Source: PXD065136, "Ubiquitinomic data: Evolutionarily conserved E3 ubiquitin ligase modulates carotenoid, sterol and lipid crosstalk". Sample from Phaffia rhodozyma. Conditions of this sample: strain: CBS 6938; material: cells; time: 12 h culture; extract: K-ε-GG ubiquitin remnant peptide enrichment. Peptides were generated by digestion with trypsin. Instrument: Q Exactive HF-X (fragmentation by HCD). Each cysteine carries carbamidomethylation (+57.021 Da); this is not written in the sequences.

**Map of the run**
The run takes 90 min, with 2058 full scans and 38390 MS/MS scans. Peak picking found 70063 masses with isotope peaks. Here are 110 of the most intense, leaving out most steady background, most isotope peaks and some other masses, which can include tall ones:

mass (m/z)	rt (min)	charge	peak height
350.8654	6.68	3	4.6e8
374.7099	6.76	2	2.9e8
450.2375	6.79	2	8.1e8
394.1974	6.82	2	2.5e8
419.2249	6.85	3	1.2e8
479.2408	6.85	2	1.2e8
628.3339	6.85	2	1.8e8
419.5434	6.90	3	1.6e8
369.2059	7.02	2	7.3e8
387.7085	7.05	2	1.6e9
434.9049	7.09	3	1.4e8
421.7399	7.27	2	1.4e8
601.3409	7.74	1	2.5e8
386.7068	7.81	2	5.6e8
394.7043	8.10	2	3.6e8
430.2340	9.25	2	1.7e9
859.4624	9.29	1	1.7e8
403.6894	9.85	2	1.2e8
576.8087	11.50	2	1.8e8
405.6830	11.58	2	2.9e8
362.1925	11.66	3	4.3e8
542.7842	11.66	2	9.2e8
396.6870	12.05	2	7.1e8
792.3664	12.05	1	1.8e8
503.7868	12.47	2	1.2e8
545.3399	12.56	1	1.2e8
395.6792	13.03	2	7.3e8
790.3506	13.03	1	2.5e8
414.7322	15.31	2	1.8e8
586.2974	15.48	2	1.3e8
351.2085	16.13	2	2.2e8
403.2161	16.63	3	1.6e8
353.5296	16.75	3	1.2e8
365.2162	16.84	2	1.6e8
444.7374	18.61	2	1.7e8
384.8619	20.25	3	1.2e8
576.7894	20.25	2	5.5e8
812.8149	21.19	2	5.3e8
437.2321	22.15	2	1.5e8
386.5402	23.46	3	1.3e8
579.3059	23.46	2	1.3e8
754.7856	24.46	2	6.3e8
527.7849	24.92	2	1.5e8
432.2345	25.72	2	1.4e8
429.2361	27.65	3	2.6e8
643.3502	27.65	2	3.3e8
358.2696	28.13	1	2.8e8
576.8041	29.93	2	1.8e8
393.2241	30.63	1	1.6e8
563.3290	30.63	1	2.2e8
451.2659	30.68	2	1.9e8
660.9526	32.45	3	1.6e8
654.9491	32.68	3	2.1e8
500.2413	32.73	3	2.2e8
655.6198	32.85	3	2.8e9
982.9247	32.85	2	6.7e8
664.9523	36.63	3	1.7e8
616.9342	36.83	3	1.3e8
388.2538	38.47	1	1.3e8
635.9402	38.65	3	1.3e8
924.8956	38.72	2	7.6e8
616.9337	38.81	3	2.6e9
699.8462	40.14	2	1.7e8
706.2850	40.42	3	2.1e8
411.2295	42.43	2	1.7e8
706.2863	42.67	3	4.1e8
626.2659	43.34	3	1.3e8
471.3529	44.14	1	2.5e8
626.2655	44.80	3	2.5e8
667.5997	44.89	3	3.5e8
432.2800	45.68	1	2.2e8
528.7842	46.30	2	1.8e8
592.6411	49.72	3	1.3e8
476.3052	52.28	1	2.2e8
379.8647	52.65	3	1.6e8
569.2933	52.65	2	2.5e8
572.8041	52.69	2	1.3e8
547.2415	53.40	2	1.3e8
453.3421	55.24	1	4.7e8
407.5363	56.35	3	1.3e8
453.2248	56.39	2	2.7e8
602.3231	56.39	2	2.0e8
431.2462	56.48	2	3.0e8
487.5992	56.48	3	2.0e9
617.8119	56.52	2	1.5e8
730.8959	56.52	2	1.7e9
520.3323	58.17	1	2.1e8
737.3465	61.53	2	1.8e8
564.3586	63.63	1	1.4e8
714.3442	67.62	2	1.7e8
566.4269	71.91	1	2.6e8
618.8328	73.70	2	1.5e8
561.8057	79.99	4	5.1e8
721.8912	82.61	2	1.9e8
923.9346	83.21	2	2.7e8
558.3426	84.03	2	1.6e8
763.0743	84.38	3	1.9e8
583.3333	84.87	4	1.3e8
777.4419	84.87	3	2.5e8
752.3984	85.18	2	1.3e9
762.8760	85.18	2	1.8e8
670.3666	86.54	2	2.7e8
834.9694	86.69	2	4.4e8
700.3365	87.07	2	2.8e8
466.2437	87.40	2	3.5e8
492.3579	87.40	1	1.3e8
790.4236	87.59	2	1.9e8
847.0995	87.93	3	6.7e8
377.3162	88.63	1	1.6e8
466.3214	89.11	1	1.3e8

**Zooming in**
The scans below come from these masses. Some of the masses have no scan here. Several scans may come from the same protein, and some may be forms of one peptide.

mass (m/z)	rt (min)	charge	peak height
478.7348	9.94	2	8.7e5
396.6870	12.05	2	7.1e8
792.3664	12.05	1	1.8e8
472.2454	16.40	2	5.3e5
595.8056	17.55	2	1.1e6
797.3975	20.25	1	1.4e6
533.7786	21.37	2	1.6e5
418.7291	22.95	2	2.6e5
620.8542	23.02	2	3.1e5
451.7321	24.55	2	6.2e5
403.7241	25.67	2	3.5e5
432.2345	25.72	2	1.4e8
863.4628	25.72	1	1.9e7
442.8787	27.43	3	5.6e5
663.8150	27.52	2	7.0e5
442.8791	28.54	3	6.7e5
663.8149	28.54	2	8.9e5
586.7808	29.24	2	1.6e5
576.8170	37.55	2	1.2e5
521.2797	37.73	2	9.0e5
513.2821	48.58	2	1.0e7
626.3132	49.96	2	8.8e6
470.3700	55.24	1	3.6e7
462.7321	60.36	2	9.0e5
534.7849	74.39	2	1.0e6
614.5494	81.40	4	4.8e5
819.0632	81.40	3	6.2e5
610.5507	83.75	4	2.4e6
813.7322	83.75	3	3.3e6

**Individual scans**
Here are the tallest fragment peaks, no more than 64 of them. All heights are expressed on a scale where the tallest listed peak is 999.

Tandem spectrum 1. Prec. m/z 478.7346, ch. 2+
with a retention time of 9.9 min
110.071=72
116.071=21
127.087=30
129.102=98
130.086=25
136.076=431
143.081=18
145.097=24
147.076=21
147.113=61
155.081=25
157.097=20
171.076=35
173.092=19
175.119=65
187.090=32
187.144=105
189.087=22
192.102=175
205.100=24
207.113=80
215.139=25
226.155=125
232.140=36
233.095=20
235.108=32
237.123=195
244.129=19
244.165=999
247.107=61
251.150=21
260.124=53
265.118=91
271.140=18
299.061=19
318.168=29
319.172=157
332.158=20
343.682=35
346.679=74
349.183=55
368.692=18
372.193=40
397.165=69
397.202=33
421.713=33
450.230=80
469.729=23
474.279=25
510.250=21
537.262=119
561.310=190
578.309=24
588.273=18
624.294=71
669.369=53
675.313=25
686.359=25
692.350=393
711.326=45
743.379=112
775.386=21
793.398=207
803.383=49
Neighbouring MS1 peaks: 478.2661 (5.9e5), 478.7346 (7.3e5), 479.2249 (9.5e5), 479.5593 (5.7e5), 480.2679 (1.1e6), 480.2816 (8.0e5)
First choice: YTMK(+114.04)SGR (prob. 99%)
From: adenosylhomocysteinase (A0A0F7SM14, Phaffia rhodozyma)
Labelled peaks: Imm-Y (136.076), y1 (175.119), y2 (232.140), a2 (237.123), b2-18 (247.107), b2 (265.118), y3 (319.172), y5^2 (346.679), y6^2 (397.202), precursor-18^2 (469.729), y4 (561.310), y5 (692.350), y6-18 (775.386), y6 (793.398)
Probable co-eluting peptide: MQHISQSSSTSSR [z=3] - y3 (349.183), b3 (397.165), y4 (450.230), b4 (510.250), y5 (537.262), y6 (624.294), y7 (711.326)

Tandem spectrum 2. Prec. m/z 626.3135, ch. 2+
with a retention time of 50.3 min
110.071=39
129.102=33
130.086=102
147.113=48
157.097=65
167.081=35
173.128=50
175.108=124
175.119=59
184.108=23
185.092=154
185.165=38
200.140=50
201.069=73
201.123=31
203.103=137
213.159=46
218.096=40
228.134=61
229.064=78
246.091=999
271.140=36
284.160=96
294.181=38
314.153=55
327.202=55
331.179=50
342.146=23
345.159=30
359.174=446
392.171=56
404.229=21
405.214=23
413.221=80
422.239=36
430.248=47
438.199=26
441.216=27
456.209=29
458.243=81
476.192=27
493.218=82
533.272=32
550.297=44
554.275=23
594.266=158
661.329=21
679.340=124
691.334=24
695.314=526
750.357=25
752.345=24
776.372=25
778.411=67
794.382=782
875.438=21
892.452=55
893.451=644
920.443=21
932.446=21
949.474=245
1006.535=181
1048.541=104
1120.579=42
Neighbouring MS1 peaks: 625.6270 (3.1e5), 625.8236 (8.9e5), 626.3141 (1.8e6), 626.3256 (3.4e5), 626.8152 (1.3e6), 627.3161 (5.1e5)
First choice: MNIVVTTTGCR (prob. 99%)
From: adenosylhomocysteinase (A0A0F7SM14, Phaffia rhodozyma)
Labelled peaks: VT-28 internal (173.128), y1 (175.119), IV-28 internal (185.165), NI-28 internal (200.140), VT internal (201.123), IV internal (213.159), a2 (218.096), NI internal (228.134), b2-17 (229.064), b2 (246.091), NIV internal (327.202), a3 (331.179), b3-17 (342.146), b3 (359.174), y3 (392.171), a4 (430.248), b4-17 (441.216), b4 (458.243), y4-17 (476.192), y4 (493.218), y5 (594.266), y6 (695.314), y7-18 (776.372), y7 (794.382), y8-18 (875.438), y8 (893.451), y9 (1006.535), y10 (1120.579)
Probable co-eluting peptide: TTVGNVEQQFK [z=2] - y1 (147.113), b2 (203.103), y2 (294.181), y3 (422.239), y4 (550.297), y5 (679.340), y6 (778.411), y7 (892.452), y8 (949.474), y9 (1048.541)

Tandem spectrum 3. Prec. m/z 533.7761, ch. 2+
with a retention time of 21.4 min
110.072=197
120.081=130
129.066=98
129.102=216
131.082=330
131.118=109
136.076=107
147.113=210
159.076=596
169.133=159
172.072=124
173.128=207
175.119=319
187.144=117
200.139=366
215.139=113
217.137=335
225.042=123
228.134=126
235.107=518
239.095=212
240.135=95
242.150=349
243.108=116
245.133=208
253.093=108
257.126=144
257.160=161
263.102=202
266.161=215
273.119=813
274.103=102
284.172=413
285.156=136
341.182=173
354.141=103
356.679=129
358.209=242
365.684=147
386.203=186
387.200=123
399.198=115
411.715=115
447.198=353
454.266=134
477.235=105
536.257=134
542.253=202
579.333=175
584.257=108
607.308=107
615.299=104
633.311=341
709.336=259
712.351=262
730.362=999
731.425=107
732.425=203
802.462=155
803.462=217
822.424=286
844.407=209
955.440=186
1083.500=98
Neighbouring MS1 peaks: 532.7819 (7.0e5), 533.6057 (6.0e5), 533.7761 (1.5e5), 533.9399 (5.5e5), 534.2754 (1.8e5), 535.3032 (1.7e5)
First choice: IMIANHPDR (prob. 99%)
From: Mitochondrial import inner membrane translocase subunit TIM14 (A0A0F7SKP3, Phaffia rhodozyma)
Labelled peaks: Imm-H (110.072), y1 (175.119), a2 (217.137), b2 (245.133), y2-17 (273.119), y3 (387.200), y7^2 (411.715), y8^2 (477.235), y6 (709.336), y7 (822.424)
Probable co-eluting peptide: TGNILQQNPPHDHK [z=3] - y1 (147.113), b2 (159.076), y2 (284.172), b4 (386.203), y3 (399.198), y4 (536.257), y5 (633.311), y6 (730.362), y7 (844.407)

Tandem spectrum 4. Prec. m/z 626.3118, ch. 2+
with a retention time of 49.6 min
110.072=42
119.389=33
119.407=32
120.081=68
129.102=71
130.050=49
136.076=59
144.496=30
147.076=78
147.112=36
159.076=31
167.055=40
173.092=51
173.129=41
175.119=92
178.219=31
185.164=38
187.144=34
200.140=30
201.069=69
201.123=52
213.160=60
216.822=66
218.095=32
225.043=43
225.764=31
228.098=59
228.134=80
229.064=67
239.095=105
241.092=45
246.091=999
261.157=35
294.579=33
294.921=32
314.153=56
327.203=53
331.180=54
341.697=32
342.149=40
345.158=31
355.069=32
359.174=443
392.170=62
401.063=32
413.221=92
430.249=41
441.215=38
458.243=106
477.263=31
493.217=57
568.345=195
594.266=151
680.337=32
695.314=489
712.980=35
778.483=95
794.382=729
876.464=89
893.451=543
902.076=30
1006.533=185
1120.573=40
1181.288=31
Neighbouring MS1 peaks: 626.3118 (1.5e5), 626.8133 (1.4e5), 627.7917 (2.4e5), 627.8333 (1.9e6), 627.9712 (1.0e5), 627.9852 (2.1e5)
Same precursor as scan 2. Recurring here: that scan's y3, y4, y5, y6, y7, y8, y9 and y10.
First choice: MNIVVTTTGCR (prob. 99%)
From: adenosylhomocysteinase (A0A0F7SM14, Phaffia rhodozyma)
Labelled peaks: TG internal (159.076), VT-28 internal (173.129), y1 (175.119), IV-28 internal (185.164), NI-28 internal (200.140), VT internal (201.123), IV internal (213.160), a2 (218.095), NI internal (228.134), b2-17 (229.064), b2 (246.091), NIV internal (327.203), a3 (331.180), b3-17 (342.149), b3 (359.174), y3 (392.170), a4 (430.249), b4-17 (441.215), b4 (458.243), y4 (493.217), y5 (594.266), y6 (695.314), y7 (794.382), y8 (893.451), y9 (1006.533), y10 (1120.573)

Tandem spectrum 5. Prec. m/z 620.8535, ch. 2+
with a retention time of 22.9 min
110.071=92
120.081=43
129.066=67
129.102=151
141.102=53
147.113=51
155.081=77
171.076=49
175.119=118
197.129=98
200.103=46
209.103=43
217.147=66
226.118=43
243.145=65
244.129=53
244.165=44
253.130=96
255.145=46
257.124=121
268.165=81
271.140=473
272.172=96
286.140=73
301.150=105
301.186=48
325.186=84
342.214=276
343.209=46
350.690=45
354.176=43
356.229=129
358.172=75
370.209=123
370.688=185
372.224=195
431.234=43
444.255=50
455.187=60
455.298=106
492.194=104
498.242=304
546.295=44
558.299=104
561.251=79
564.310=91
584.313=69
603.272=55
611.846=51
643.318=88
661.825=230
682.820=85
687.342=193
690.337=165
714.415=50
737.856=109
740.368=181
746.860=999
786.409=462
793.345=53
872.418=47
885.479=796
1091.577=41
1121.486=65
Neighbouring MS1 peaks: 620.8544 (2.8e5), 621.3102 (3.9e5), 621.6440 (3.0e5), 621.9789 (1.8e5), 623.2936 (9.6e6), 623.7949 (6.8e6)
First choice: LK(+114.04)VVENTAPR (prob. 99%)
From: Uncharacterized protein (A0A0F7SLB8, Phaffia rhodozyma)
Labelled peaks: y1 (175.119), y2-17 (255.145), y5-17^2 (271.140), y2 (272.172), y3 (343.209), b2 (356.229), y4 (444.255), b3 (455.298), y5 (558.299), y9^2 (564.310), precursor-18^2 (611.846), y6 (687.342), y7 (786.409), y8 (885.479)

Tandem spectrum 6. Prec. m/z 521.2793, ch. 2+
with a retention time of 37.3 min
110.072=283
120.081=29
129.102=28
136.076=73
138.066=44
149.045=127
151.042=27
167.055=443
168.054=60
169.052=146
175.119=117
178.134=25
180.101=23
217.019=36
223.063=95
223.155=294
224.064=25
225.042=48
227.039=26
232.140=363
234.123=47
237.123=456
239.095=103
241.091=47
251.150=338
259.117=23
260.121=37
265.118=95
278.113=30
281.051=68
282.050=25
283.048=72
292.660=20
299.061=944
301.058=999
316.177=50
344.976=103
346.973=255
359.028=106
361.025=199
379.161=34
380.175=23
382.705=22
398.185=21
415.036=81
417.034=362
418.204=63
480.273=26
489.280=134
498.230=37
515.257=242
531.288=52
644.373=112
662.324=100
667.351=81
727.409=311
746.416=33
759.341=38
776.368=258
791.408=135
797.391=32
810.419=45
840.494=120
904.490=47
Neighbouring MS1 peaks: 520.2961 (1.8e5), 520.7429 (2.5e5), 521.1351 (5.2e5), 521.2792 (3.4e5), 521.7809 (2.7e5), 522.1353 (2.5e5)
First choice: HLM(+15.99)LLADGR (prob. 99%)
From: adenosylhomocysteinase (A0A0F7SM14, Phaffia rhodozyma)
Labelled peaks: Imm-H (110.072), y1 (175.119), a2 (223.155), y2 (232.140), b2 (251.150), b3-18 (380.175), b3 (398.185), y4 (418.204), precursor-64^2 (489.280), y5 (531.288), y6 (644.373), y7-64 (727.409), b7-64 (746.416), y7 (791.408), b7 (810.419), y8-64 (840.494), y8 (904.490)
Probable co-eluting peptide: TYNFPQDR [z=2] - b2 (265.118), b3 (379.161), y4 (515.257), y5 (662.324), y6 (776.368)

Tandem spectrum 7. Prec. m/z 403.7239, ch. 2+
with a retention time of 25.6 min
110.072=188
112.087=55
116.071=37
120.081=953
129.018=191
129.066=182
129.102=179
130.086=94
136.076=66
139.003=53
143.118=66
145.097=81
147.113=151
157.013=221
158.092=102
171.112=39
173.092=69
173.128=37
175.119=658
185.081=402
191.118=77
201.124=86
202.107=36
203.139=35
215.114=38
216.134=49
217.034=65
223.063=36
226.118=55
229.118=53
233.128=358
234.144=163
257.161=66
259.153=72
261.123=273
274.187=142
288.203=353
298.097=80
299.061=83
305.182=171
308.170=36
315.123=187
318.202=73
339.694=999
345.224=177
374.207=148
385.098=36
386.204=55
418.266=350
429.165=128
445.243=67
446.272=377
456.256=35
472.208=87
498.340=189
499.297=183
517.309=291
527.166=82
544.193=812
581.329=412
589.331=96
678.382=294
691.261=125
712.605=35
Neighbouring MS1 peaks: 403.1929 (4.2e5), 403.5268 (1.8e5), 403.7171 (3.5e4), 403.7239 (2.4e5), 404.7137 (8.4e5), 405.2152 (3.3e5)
First choice: GAPYLASK (prob. 99%)
From: Mitochondrial import inner membrane translocase subunit TIM14 (A0A0F7SKP3, Phaffia rhodozyma)
Labelled peaks: b2 (129.066), y1-18 (129.102), y1-17 (130.086), Imm-Y (136.076), y1 (147.113), y4-17^2 (201.124), y2-18 (216.134), b3 (226.118), y2 (234.144), y3 (305.182), y6^2 (339.694), PYL internal (374.207), y4 (418.266), APYL internal (445.243), y5 (581.329), y6 (678.382)

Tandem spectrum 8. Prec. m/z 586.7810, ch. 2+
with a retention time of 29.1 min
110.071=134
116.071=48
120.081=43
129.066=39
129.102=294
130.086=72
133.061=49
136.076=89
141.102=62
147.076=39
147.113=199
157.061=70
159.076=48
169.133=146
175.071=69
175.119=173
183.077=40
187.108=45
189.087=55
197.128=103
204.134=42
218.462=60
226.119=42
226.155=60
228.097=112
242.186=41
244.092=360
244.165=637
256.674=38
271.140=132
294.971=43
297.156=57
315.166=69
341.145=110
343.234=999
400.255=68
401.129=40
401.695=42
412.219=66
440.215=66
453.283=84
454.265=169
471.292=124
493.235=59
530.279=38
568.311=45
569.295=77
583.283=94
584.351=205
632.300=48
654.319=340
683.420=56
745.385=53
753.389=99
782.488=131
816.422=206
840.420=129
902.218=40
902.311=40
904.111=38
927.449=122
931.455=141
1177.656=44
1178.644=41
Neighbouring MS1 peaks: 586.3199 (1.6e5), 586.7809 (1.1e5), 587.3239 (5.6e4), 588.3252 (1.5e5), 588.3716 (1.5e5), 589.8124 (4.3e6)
First choice: SSASSVASSYAR (prob. 99%)
From: Uncharacterized protein (A0A0F7SLB8, Phaffia rhodozyma)
Labelled peaks: Imm-Y (136.076), a2 (147.076), b2-18 (157.061), b2 (175.071), y1 (175.119), b3-18 (228.097), y5 (583.283), y6 (654.319), y7 (753.389), y8 (840.420), y9 (927.449)

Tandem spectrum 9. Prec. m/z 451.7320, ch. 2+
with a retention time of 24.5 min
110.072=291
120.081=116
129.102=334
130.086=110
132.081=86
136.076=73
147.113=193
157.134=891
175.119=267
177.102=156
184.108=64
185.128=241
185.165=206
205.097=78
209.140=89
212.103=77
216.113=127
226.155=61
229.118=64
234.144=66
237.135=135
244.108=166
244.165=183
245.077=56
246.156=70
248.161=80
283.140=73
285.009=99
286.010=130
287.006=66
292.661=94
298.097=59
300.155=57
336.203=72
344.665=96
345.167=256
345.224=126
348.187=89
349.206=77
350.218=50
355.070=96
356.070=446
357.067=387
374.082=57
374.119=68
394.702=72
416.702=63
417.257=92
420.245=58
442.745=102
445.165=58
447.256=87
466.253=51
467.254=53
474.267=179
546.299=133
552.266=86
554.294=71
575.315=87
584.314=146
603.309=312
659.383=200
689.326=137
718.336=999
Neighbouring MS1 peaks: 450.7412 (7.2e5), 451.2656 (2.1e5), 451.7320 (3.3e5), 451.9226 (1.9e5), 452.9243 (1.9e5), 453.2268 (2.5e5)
First choice: ALDEEVAR (prob. 99%)
From: adenosylhomocysteinase (A0A0F7SM14, Phaffia rhodozyma)
Labelled peaks: a2 (157.134), y1 (175.119), b2 (185.128), y2 (246.156), b3 (300.155), y3 (345.224), DEE internal (374.119), y4 (474.267), y5 (603.309), y6 (718.336)

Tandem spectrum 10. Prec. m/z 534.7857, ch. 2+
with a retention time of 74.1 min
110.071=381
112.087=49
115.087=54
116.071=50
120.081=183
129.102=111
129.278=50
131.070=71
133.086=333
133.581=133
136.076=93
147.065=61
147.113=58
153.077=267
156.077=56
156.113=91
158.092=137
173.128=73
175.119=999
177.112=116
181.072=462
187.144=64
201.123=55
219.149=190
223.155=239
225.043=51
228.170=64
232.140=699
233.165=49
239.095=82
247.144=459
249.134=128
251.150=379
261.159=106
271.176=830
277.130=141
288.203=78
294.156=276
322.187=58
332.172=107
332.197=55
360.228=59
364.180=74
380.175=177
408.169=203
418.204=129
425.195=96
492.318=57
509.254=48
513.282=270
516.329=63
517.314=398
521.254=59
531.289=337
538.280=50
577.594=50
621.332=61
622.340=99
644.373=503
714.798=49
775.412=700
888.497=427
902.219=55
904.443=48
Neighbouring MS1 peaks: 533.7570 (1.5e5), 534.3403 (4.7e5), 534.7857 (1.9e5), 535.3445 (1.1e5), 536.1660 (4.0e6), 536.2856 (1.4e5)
Relative to scan 6, the neutral mass is about 27.01 Da heavier. Recurring here: scan 6's y1, y2, y4, y5 and y6. Shifted by that mass: scan 6's b3 to 425.195.
First choice: (+43.01)-HLMLLADGR (prob. 90%)
From: adenosylhomocysteinase (A0A0F7SM14, Phaffia rhodozyma)
Labelled peaks: Imm-H (110.071), Imm-R-17 (112.087), a1 (153.077), y1-17 (158.092), y1 (175.119), b1 (181.072), y2 (232.140), b2 (294.156), y4 (418.204), b3 (425.195), y5-18 (513.282), y5 (531.289), b4 (538.280), y6 (644.373), y7 (775.412), y8 (888.497)

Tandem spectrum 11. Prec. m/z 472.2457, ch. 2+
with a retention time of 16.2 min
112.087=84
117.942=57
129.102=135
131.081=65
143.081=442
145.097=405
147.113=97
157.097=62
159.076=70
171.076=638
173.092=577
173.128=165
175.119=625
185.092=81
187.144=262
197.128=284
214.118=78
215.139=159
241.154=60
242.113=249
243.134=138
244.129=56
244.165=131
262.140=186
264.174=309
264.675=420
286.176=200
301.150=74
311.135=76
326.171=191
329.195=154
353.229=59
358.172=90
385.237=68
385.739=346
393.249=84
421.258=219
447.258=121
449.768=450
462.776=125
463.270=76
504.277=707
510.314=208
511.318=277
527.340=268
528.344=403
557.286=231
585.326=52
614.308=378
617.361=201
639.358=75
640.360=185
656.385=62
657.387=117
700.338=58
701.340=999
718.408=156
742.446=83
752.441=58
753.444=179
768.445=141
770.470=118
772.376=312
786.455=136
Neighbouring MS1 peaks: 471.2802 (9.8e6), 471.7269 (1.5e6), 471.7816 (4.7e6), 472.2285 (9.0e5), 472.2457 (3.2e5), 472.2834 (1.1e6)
First choice: unknown

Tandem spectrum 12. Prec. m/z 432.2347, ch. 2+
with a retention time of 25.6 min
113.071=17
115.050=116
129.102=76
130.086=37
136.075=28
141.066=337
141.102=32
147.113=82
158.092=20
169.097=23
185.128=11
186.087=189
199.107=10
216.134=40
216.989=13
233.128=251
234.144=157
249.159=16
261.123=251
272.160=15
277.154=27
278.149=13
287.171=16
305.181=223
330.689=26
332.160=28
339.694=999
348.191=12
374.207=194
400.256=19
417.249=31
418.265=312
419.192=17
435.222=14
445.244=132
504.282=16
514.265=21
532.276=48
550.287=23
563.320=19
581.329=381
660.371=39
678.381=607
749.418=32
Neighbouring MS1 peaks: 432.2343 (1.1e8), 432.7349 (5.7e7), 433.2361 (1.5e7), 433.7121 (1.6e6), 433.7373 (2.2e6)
Compared with scan 7, this peptide measures about 57.02 Da heavier. Shared peaks include scan 7's y1, y2, y3, y4, y5, y6 and y6^2. Moved by the same mass: scan 7's b2 to 186.087 (b3 here).
First choice: GGAPYLASK (prob. 99%)
From: Mitochondrial import inner membrane translocase subunit TIM14 (A0A0F7SKP3, Phaffia rhodozyma)
Labelled peaks: b2 (115.050), y1-18 (129.102), y1-17 (130.086), Imm-Y (136.075), AP-28 internal (141.102), y1 (147.113), a3 (158.092), AP internal (169.097), LA internal (185.128), b3 (186.087), y2-18 (216.134), PY-28 internal (233.128), y2 (234.144), YL-28 internal (249.159), PY internal (261.123), LAS internal (272.160), YL internal (277.154), y3-18 (287.171), y3 (305.181), y6-18^2 (330.689), APY internal (332.160), y6^2 (339.694), YLA internal (348.191), PYL internal (374.207), y4-18 (400.256), y4 (418.265), YLAS internal (435.222), APYL internal (445.244), PYLAS internal (532.276), y5-18 (563.320), y5 (581.329), y6-18 (660.371), y6 (678.381), y7 (749.418)

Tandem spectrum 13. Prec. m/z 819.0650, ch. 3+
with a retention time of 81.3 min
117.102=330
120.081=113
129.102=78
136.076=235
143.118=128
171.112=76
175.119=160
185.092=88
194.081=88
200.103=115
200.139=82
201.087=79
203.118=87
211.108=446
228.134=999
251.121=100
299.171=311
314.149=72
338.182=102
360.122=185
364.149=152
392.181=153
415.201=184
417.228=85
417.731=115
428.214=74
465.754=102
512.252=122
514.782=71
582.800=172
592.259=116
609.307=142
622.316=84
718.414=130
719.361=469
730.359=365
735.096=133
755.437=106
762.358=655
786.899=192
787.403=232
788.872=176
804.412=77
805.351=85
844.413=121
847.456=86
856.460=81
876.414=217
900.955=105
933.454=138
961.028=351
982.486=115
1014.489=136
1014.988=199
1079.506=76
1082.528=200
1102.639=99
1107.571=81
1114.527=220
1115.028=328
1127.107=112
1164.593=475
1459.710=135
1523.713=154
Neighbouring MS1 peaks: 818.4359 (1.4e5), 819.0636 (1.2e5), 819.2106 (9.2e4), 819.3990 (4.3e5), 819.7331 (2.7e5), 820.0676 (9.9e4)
First choice: VQAEYLDLPM(+15.99)DGPYKPFHYR (prob. 99%)
From: adenosylhomocysteinase (A0A0F7SM14, Phaffia rhodozyma)
Labelled peaks: Imm-F (120.081), Imm-Y (136.076), y1 (175.119), QA internal (200.103), a2 (200.139), AE internal (201.087), b2-17 (211.108), b2 (228.134), b3 (299.171), y2 (338.182), PM(+15.99)D internal (360.122), AEY internal (364.149), YLD internal (392.181), b4 (428.214), y9^2 (582.800), y5 (719.361), y12-64^2 (730.359), y12^2 (762.358), y14-64^2 (844.413), y6 (847.456), y14^2 (876.414), y16-64^2 (982.486), y16^2 (1014.489), y16^2 isotope (1014.988), y18-64^2 (1082.528), y8 (1107.571), y18^2 (1114.527), y18^2 isotope (1115.028), y9 (1164.593), y12-64 (1459.710), y12 (1523.713)

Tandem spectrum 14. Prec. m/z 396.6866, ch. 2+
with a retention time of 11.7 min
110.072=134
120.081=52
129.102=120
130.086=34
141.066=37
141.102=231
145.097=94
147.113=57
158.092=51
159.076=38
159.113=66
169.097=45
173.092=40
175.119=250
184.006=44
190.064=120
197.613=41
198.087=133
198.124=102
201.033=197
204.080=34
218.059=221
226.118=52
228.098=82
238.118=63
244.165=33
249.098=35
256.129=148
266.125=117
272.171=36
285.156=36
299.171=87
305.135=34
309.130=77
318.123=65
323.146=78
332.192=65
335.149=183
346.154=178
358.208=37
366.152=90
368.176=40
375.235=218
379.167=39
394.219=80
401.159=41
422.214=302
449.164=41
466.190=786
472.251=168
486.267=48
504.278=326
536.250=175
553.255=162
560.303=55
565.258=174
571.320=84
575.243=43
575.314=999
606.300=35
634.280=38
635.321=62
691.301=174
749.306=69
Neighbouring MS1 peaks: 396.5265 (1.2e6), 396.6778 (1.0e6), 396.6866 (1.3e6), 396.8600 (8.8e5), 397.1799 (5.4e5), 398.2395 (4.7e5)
First choice: GCAESLR (prob. 99%)
From: adenosylhomocysteinase (A0A0F7SM14, Phaffia rhodozyma)
Labelled peaks: y1-17 (158.092), y1 (175.119), a2 (190.064), b2 (218.059), y3-17 (358.208), y6^2 (368.176), y3 (375.235), y4-18 (486.267), y4 (504.278), y5 (575.314)

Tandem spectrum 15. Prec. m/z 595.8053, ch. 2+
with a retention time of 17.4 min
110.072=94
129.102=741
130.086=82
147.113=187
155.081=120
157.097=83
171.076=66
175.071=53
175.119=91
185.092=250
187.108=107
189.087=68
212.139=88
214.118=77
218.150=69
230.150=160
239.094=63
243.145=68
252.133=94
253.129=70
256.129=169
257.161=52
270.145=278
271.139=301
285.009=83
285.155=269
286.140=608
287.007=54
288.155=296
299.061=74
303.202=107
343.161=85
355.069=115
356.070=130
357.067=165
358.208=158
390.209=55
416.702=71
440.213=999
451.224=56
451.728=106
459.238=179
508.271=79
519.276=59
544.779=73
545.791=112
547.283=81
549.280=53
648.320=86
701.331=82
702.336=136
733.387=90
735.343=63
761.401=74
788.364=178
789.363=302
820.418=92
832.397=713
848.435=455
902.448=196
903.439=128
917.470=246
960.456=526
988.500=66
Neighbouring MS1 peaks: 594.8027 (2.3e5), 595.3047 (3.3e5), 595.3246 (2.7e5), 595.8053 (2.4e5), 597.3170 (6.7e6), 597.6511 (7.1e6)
First choice: TTAPSSVSSTPR (prob. 95%)
From: Hap4 transcription factor, heteromerisation domain (A0A0F7SE77, Phaffia rhodozyma)
Labelled peaks: y1 (175.119), b2-18 (185.092), TAP-18 internal (252.133), b3-18 (256.129), TAP internal (270.145), STP internal (286.140), APSS internal (343.161), b5-18 (440.213), y9^2 (459.238), y5 (547.283), y7 (733.387), y8 (820.418), y9 (917.470), y10 (988.500)
Probable co-eluting peptide: TKGAPGEGMVSR [z=2] - b2 (230.150), b4 (358.208), y5 (549.280), y7 (735.343), y8 (832.397), y9 (903.439), y10 (960.456)

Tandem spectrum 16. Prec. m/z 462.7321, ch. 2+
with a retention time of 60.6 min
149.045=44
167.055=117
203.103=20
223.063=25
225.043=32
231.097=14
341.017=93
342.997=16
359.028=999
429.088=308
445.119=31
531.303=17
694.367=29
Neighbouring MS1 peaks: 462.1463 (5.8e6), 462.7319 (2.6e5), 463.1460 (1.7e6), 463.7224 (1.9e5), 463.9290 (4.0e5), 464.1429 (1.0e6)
First choice: TEYGLWR (prob. 90%)
From: Actin cortical patch SUR7/pH-response regulator PalI (A0A0F7SQJ3, Phaffia rhodozyma)
Labelled peaks: a2 (203.103), b2 (231.097), y4 (531.303), y5 (694.367)

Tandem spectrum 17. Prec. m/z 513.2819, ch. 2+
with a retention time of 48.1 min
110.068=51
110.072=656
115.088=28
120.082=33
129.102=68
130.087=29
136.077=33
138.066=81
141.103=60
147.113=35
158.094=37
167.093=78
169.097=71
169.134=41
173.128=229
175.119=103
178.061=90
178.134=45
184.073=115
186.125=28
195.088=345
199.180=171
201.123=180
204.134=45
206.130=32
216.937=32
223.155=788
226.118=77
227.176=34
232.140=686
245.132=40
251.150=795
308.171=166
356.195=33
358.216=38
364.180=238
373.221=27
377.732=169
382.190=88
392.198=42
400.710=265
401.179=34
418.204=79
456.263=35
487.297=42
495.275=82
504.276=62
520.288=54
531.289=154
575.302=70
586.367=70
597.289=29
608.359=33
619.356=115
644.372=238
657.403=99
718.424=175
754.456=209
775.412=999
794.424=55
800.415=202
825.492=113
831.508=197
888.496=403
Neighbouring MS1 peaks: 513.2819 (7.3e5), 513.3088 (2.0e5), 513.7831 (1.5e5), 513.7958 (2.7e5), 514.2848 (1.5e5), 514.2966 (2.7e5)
Against scan 6, the neutral mass is about 15.99 Da lighter. Recurring here: that scan's b2, y1, y2, y4, y5 and y6. Shifted by that mass: that scan's b3 to 382.190, b7 to 794.424, y7 to 775.412, y8 to 888.496.
First choice: HLMLLADGR (prob. 99%)
From: adenosylhomocysteinase (A0A0F7SM14, Phaffia rhodozyma)
Labelled peaks: Imm-H (110.072), y1-17 (158.094), y1 (175.119), LL-28 internal (199.180), a2 (223.155), LL internal (227.176), y2 (232.140), LM internal (245.132), b2 (251.150), LML internal (358.216), b3-18 (364.180), b3 (382.190), y4-17 (401.179), y4 (418.204), b4 (495.275), precursor-18^2 (504.276), y5 (531.289), b5 (608.359), y6 (644.372), y7 (775.412), b7 (794.424), y8 (888.496)
Probable co-eluting peptide: SIAPAVNVVR [z=2] - b2 (201.123), y4 (487.297), y5 (586.367), y6 (657.403), y7 (754.456), y8 (825.492)

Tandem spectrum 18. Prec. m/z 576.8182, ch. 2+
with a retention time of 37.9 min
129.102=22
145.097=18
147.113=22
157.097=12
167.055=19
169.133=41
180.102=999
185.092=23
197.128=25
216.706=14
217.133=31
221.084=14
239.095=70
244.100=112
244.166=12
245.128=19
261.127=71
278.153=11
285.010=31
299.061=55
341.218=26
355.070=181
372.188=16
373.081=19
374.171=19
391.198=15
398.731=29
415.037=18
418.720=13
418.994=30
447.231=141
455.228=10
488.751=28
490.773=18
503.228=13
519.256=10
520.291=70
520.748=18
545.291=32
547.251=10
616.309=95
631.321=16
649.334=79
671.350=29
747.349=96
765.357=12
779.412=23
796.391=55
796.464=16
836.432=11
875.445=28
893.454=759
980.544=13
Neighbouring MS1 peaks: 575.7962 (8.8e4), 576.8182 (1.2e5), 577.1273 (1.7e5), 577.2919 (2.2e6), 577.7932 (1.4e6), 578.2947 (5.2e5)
First choice: TAPSPSSLAPPK (prob. 90%)
From: Uncharacterized protein (A0A0F7SLB8, Phaffia rhodozyma)
Labelled peaks: y1-18 (129.102), a2 (145.097), y1 (147.113), y2 (244.166), y3 (341.218), y8^2 (398.731), y10^2 (490.773), y8 (796.464), y10 (980.544)

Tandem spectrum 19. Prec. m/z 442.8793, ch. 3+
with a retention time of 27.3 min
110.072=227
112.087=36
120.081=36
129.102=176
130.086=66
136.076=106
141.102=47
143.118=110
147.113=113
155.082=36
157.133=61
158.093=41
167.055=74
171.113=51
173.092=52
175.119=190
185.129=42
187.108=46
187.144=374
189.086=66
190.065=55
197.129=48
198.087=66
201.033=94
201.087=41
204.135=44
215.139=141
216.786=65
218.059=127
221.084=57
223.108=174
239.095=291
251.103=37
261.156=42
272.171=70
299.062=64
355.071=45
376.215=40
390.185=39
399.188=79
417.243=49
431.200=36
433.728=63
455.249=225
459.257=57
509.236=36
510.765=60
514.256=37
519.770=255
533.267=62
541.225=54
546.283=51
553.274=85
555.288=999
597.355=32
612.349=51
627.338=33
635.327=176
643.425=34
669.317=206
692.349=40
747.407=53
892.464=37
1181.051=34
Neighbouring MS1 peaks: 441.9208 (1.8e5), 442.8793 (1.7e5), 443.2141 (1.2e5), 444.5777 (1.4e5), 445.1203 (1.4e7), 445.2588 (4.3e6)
First choice: GCAESLRSYGAR (prob. 99%)
From: adenosylhomocysteinase (A0A0F7SM14, Phaffia rhodozyma)
Labelled peaks: Imm-R-17 (112.087), Imm-Y (136.076), y1-17 (158.093), y1 (175.119), a2 (190.065), b2 (218.059), b8^2 (431.200), y8^2 (455.249), y9-18^2 (510.765), y9^2 (519.770), y10-18^2 (546.283), y5 (553.274), y10^2 (555.288), y6-17 (692.349), y8-17 (892.464)

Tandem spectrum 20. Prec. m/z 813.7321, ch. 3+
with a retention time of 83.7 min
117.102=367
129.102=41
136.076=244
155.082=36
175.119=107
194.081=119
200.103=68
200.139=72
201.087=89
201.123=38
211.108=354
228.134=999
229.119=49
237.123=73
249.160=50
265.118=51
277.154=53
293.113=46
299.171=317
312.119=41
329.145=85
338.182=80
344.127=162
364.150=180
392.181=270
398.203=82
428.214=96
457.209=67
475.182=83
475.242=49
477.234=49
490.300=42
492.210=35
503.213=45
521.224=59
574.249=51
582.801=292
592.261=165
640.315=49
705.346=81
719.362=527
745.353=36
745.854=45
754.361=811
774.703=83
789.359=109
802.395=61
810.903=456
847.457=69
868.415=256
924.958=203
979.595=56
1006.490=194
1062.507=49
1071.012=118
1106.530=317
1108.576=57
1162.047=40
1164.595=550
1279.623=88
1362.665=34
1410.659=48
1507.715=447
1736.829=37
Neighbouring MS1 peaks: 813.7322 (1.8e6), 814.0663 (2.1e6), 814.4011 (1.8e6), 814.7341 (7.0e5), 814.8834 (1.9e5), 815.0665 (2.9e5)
Against scan 13, this peptide measures about 16.00 Da lighter. Recurring here: scan 13's b3, b4, y1, y2, y5, y6, y9 and y9^2. Shifted by that mass, divided by the ion's charge: scan 13's y12 to 1507.715, y12^2 to 754.361, y14^2 to 868.415, y16^2 to 1006.490, y18^2 to 1106.530.
First choice: VQAEYLDLPMDGPYKPFHYR (prob. 99%)
From: adenosylhomocysteinase (A0A0F7SM14, Phaffia rhodozyma)
Labelled peaks: Imm-Y (136.076), GP internal (155.082), y1 (175.119), QA internal (200.103), a2 (200.139), AE internal (201.087), LD-28 internal (201.123), b2-17 (211.108), b2 (228.134), LD internal (229.119), YL-28 internal (249.160), EY-28 internal (265.118), YL internal (277.154), EY internal (293.113), b3 (299.171), QAE internal (329.145), y2 (338.182), PMD internal (344.127), AEY internal (364.150), YLD internal (392.181), b4 (428.214), DLPM internal (457.209), y3 (475.242), AEYL internal (477.234), QAEY internal (492.210), EYLD internal (521.224), b5-17 (574.249), y9^2 (582.801), y10^2 (640.315), y5 (719.362), y12-18^2 (745.353), y12-17^2 (745.854), y12^2 (754.361), y13-17^2 (802.395), y13^2 (810.903), y6 (847.457), y14^2 (868.415), y15^2 (924.958), y16^2 (1006.490), y17-17^2 (1062.507), y17^2 (1071.012), y18^2 (1106.530), y19-17^2 (1162.047), y9 (1164.595), y10 (1279.623), y11 (1410.659), y12 (1507.715)

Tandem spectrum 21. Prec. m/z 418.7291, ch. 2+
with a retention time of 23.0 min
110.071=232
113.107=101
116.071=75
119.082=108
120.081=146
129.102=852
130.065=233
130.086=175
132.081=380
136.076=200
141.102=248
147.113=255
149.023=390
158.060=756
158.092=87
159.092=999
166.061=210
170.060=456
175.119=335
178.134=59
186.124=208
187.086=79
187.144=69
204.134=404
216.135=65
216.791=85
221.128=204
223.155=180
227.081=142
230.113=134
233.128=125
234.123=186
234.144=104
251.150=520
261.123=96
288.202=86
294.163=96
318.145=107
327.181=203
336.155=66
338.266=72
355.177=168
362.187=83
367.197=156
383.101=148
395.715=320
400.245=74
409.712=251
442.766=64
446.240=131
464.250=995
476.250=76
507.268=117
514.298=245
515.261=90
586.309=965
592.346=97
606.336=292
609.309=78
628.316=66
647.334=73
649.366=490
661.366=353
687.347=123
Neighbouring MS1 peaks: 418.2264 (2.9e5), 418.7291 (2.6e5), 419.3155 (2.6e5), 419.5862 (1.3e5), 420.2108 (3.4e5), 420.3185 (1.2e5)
First choice: not identified

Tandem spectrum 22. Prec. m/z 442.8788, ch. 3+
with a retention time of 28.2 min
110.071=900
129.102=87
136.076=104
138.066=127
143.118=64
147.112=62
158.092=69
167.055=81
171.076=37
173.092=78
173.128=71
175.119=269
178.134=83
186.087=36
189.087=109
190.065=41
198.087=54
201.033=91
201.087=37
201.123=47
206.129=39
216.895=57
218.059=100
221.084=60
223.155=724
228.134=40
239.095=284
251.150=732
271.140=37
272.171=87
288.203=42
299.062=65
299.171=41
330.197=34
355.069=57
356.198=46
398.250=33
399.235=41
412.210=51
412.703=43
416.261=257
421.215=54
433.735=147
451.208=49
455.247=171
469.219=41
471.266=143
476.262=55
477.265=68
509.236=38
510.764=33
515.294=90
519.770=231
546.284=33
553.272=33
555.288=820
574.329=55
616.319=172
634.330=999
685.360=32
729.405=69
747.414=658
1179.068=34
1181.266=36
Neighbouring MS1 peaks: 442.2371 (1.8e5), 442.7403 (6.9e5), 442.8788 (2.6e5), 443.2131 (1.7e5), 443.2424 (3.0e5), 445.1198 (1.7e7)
Same precursor as scan 19. Recurring here: scan 19's b2, y1, y5, y8^2, y9^2 and y10^2.
First choice: GCAESLRSYGAR (prob. 90%)
From: adenosylhomocysteinase (A0A0F7SM14, Phaffia rhodozyma)
Labelled peaks: Imm-Y (136.076), y1-17 (158.092), y1 (175.119), a2 (190.065), b2 (218.059), y8^2 (455.247), y9-18^2 (510.764), y9^2 (519.770), y10-18^2 (546.284), y5 (553.272), y10^2 (555.288)

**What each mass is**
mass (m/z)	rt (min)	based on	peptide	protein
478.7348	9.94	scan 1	YTMK(+114.04)SGR	adenosylhomocysteinase (A0A0F7SM14)
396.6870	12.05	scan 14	GCAESLR	adenosylhomocysteinase (A0A0F7SM14)
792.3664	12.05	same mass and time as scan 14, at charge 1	GCAESLR	adenosylhomocysteinase (A0A0F7SM14)
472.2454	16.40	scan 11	unknown	-
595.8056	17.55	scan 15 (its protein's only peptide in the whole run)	TTAPSSVSSTPR	Hap4 transcription factor, heteromerisation domain (A0A0F7SE77) (rests on one peptide)
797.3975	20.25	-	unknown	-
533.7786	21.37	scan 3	IMIANHPDR	Mitochondrial import inner membrane translocase subunit TIM14 (A0A0F7SKP3)
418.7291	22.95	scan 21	unknown	-
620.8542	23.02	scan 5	LK(+114.04)VVENTAPR	Uncharacterized protein (A0A0F7SLB8)
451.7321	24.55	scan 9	ALDEEVAR	adenosylhomocysteinase (A0A0F7SM14)
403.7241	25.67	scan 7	GAPYLASK	Mitochondrial import inner membrane translocase subunit TIM14 (A0A0F7SKP3)
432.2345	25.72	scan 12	GGAPYLASK	Mitochondrial import inner membrane translocase subunit TIM14 (A0A0F7SKP3)
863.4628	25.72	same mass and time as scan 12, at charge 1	GGAPYLASK	Mitochondrial import inner membrane translocase subunit TIM14 (A0A0F7SKP3)
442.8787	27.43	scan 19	GCAESLRSYGAR	adenosylhomocysteinase (A0A0F7SM14)
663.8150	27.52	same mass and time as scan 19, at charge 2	GCAESLRSYGAR	adenosylhomocysteinase (A0A0F7SM14)
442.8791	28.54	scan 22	GCAESLRSYGAR	adenosylhomocysteinase (A0A0F7SM14)
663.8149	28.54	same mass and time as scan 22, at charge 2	GCAESLRSYGAR	adenosylhomocysteinase (A0A0F7SM14)
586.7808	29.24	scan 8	SSASSVASSYAR	Uncharacterized protein (A0A0F7SLB8)
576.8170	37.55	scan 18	TAPSPSSLAPPK	Uncharacterized protein (A0A0F7SLB8)
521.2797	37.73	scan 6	HLM(+15.99)LLADGR	adenosylhomocysteinase (A0A0F7SM14)
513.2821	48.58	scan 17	HLMLLADGR	adenosylhomocysteinase (A0A0F7SM14)
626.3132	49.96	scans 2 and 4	MNIVVTTTGCR	adenosylhomocysteinase (A0A0F7SM14)
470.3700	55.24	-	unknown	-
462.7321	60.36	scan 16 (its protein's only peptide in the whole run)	TEYGLWR	Actin cortical patch SUR7/pH-response regulator PalI (A0A0F7SQJ3) (rests on one peptide)
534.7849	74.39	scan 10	(+43.01)-HLMLLADGR	adenosylhomocysteinase (A0A0F7SM14)
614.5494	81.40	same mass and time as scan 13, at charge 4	VQAEYLDLPM(+15.99)DGPYKPFHYR	adenosylhomocysteinase (A0A0F7SM14)
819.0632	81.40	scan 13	VQAEYLDLPM(+15.99)DGPYKPFHYR	adenosylhomocysteinase (A0A0F7SM14)
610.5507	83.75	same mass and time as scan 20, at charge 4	VQAEYLDLPMDGPYKPFHYR	adenosylhomocysteinase (A0A0F7SM14)
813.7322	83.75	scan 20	VQAEYLDLPMDGPYKPFHYR	adenosylhomocysteinase (A0A0F7SM14)

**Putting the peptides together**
- Scans 1, 2, 4, 6, 9, 10, 13, 14, 17, 19, 20 and 22: 7 peptides of adenosylhomocysteinase (A0A0F7SM14, Phaffia rhodozyma). These scans cover residues 50-61, 92-102, 151-166, 211-218 and 234-253 of its 254 residues.
- Scans 3, 7 and 12: 3 peptides of Mitochondrial import inner membrane translocase subunit TIM14 (A0A0F7SKP3, Phaffia rhodozyma). These scans cover residues 71-88 of its 102 residues.
- Scans 5, 8 and 18: 3 peptides of Uncharacterized protein (A0A0F7SLB8, Phaffia rhodozyma). These scans cover residues 317-326, 409-420 and 736-747 of its 1072 residues.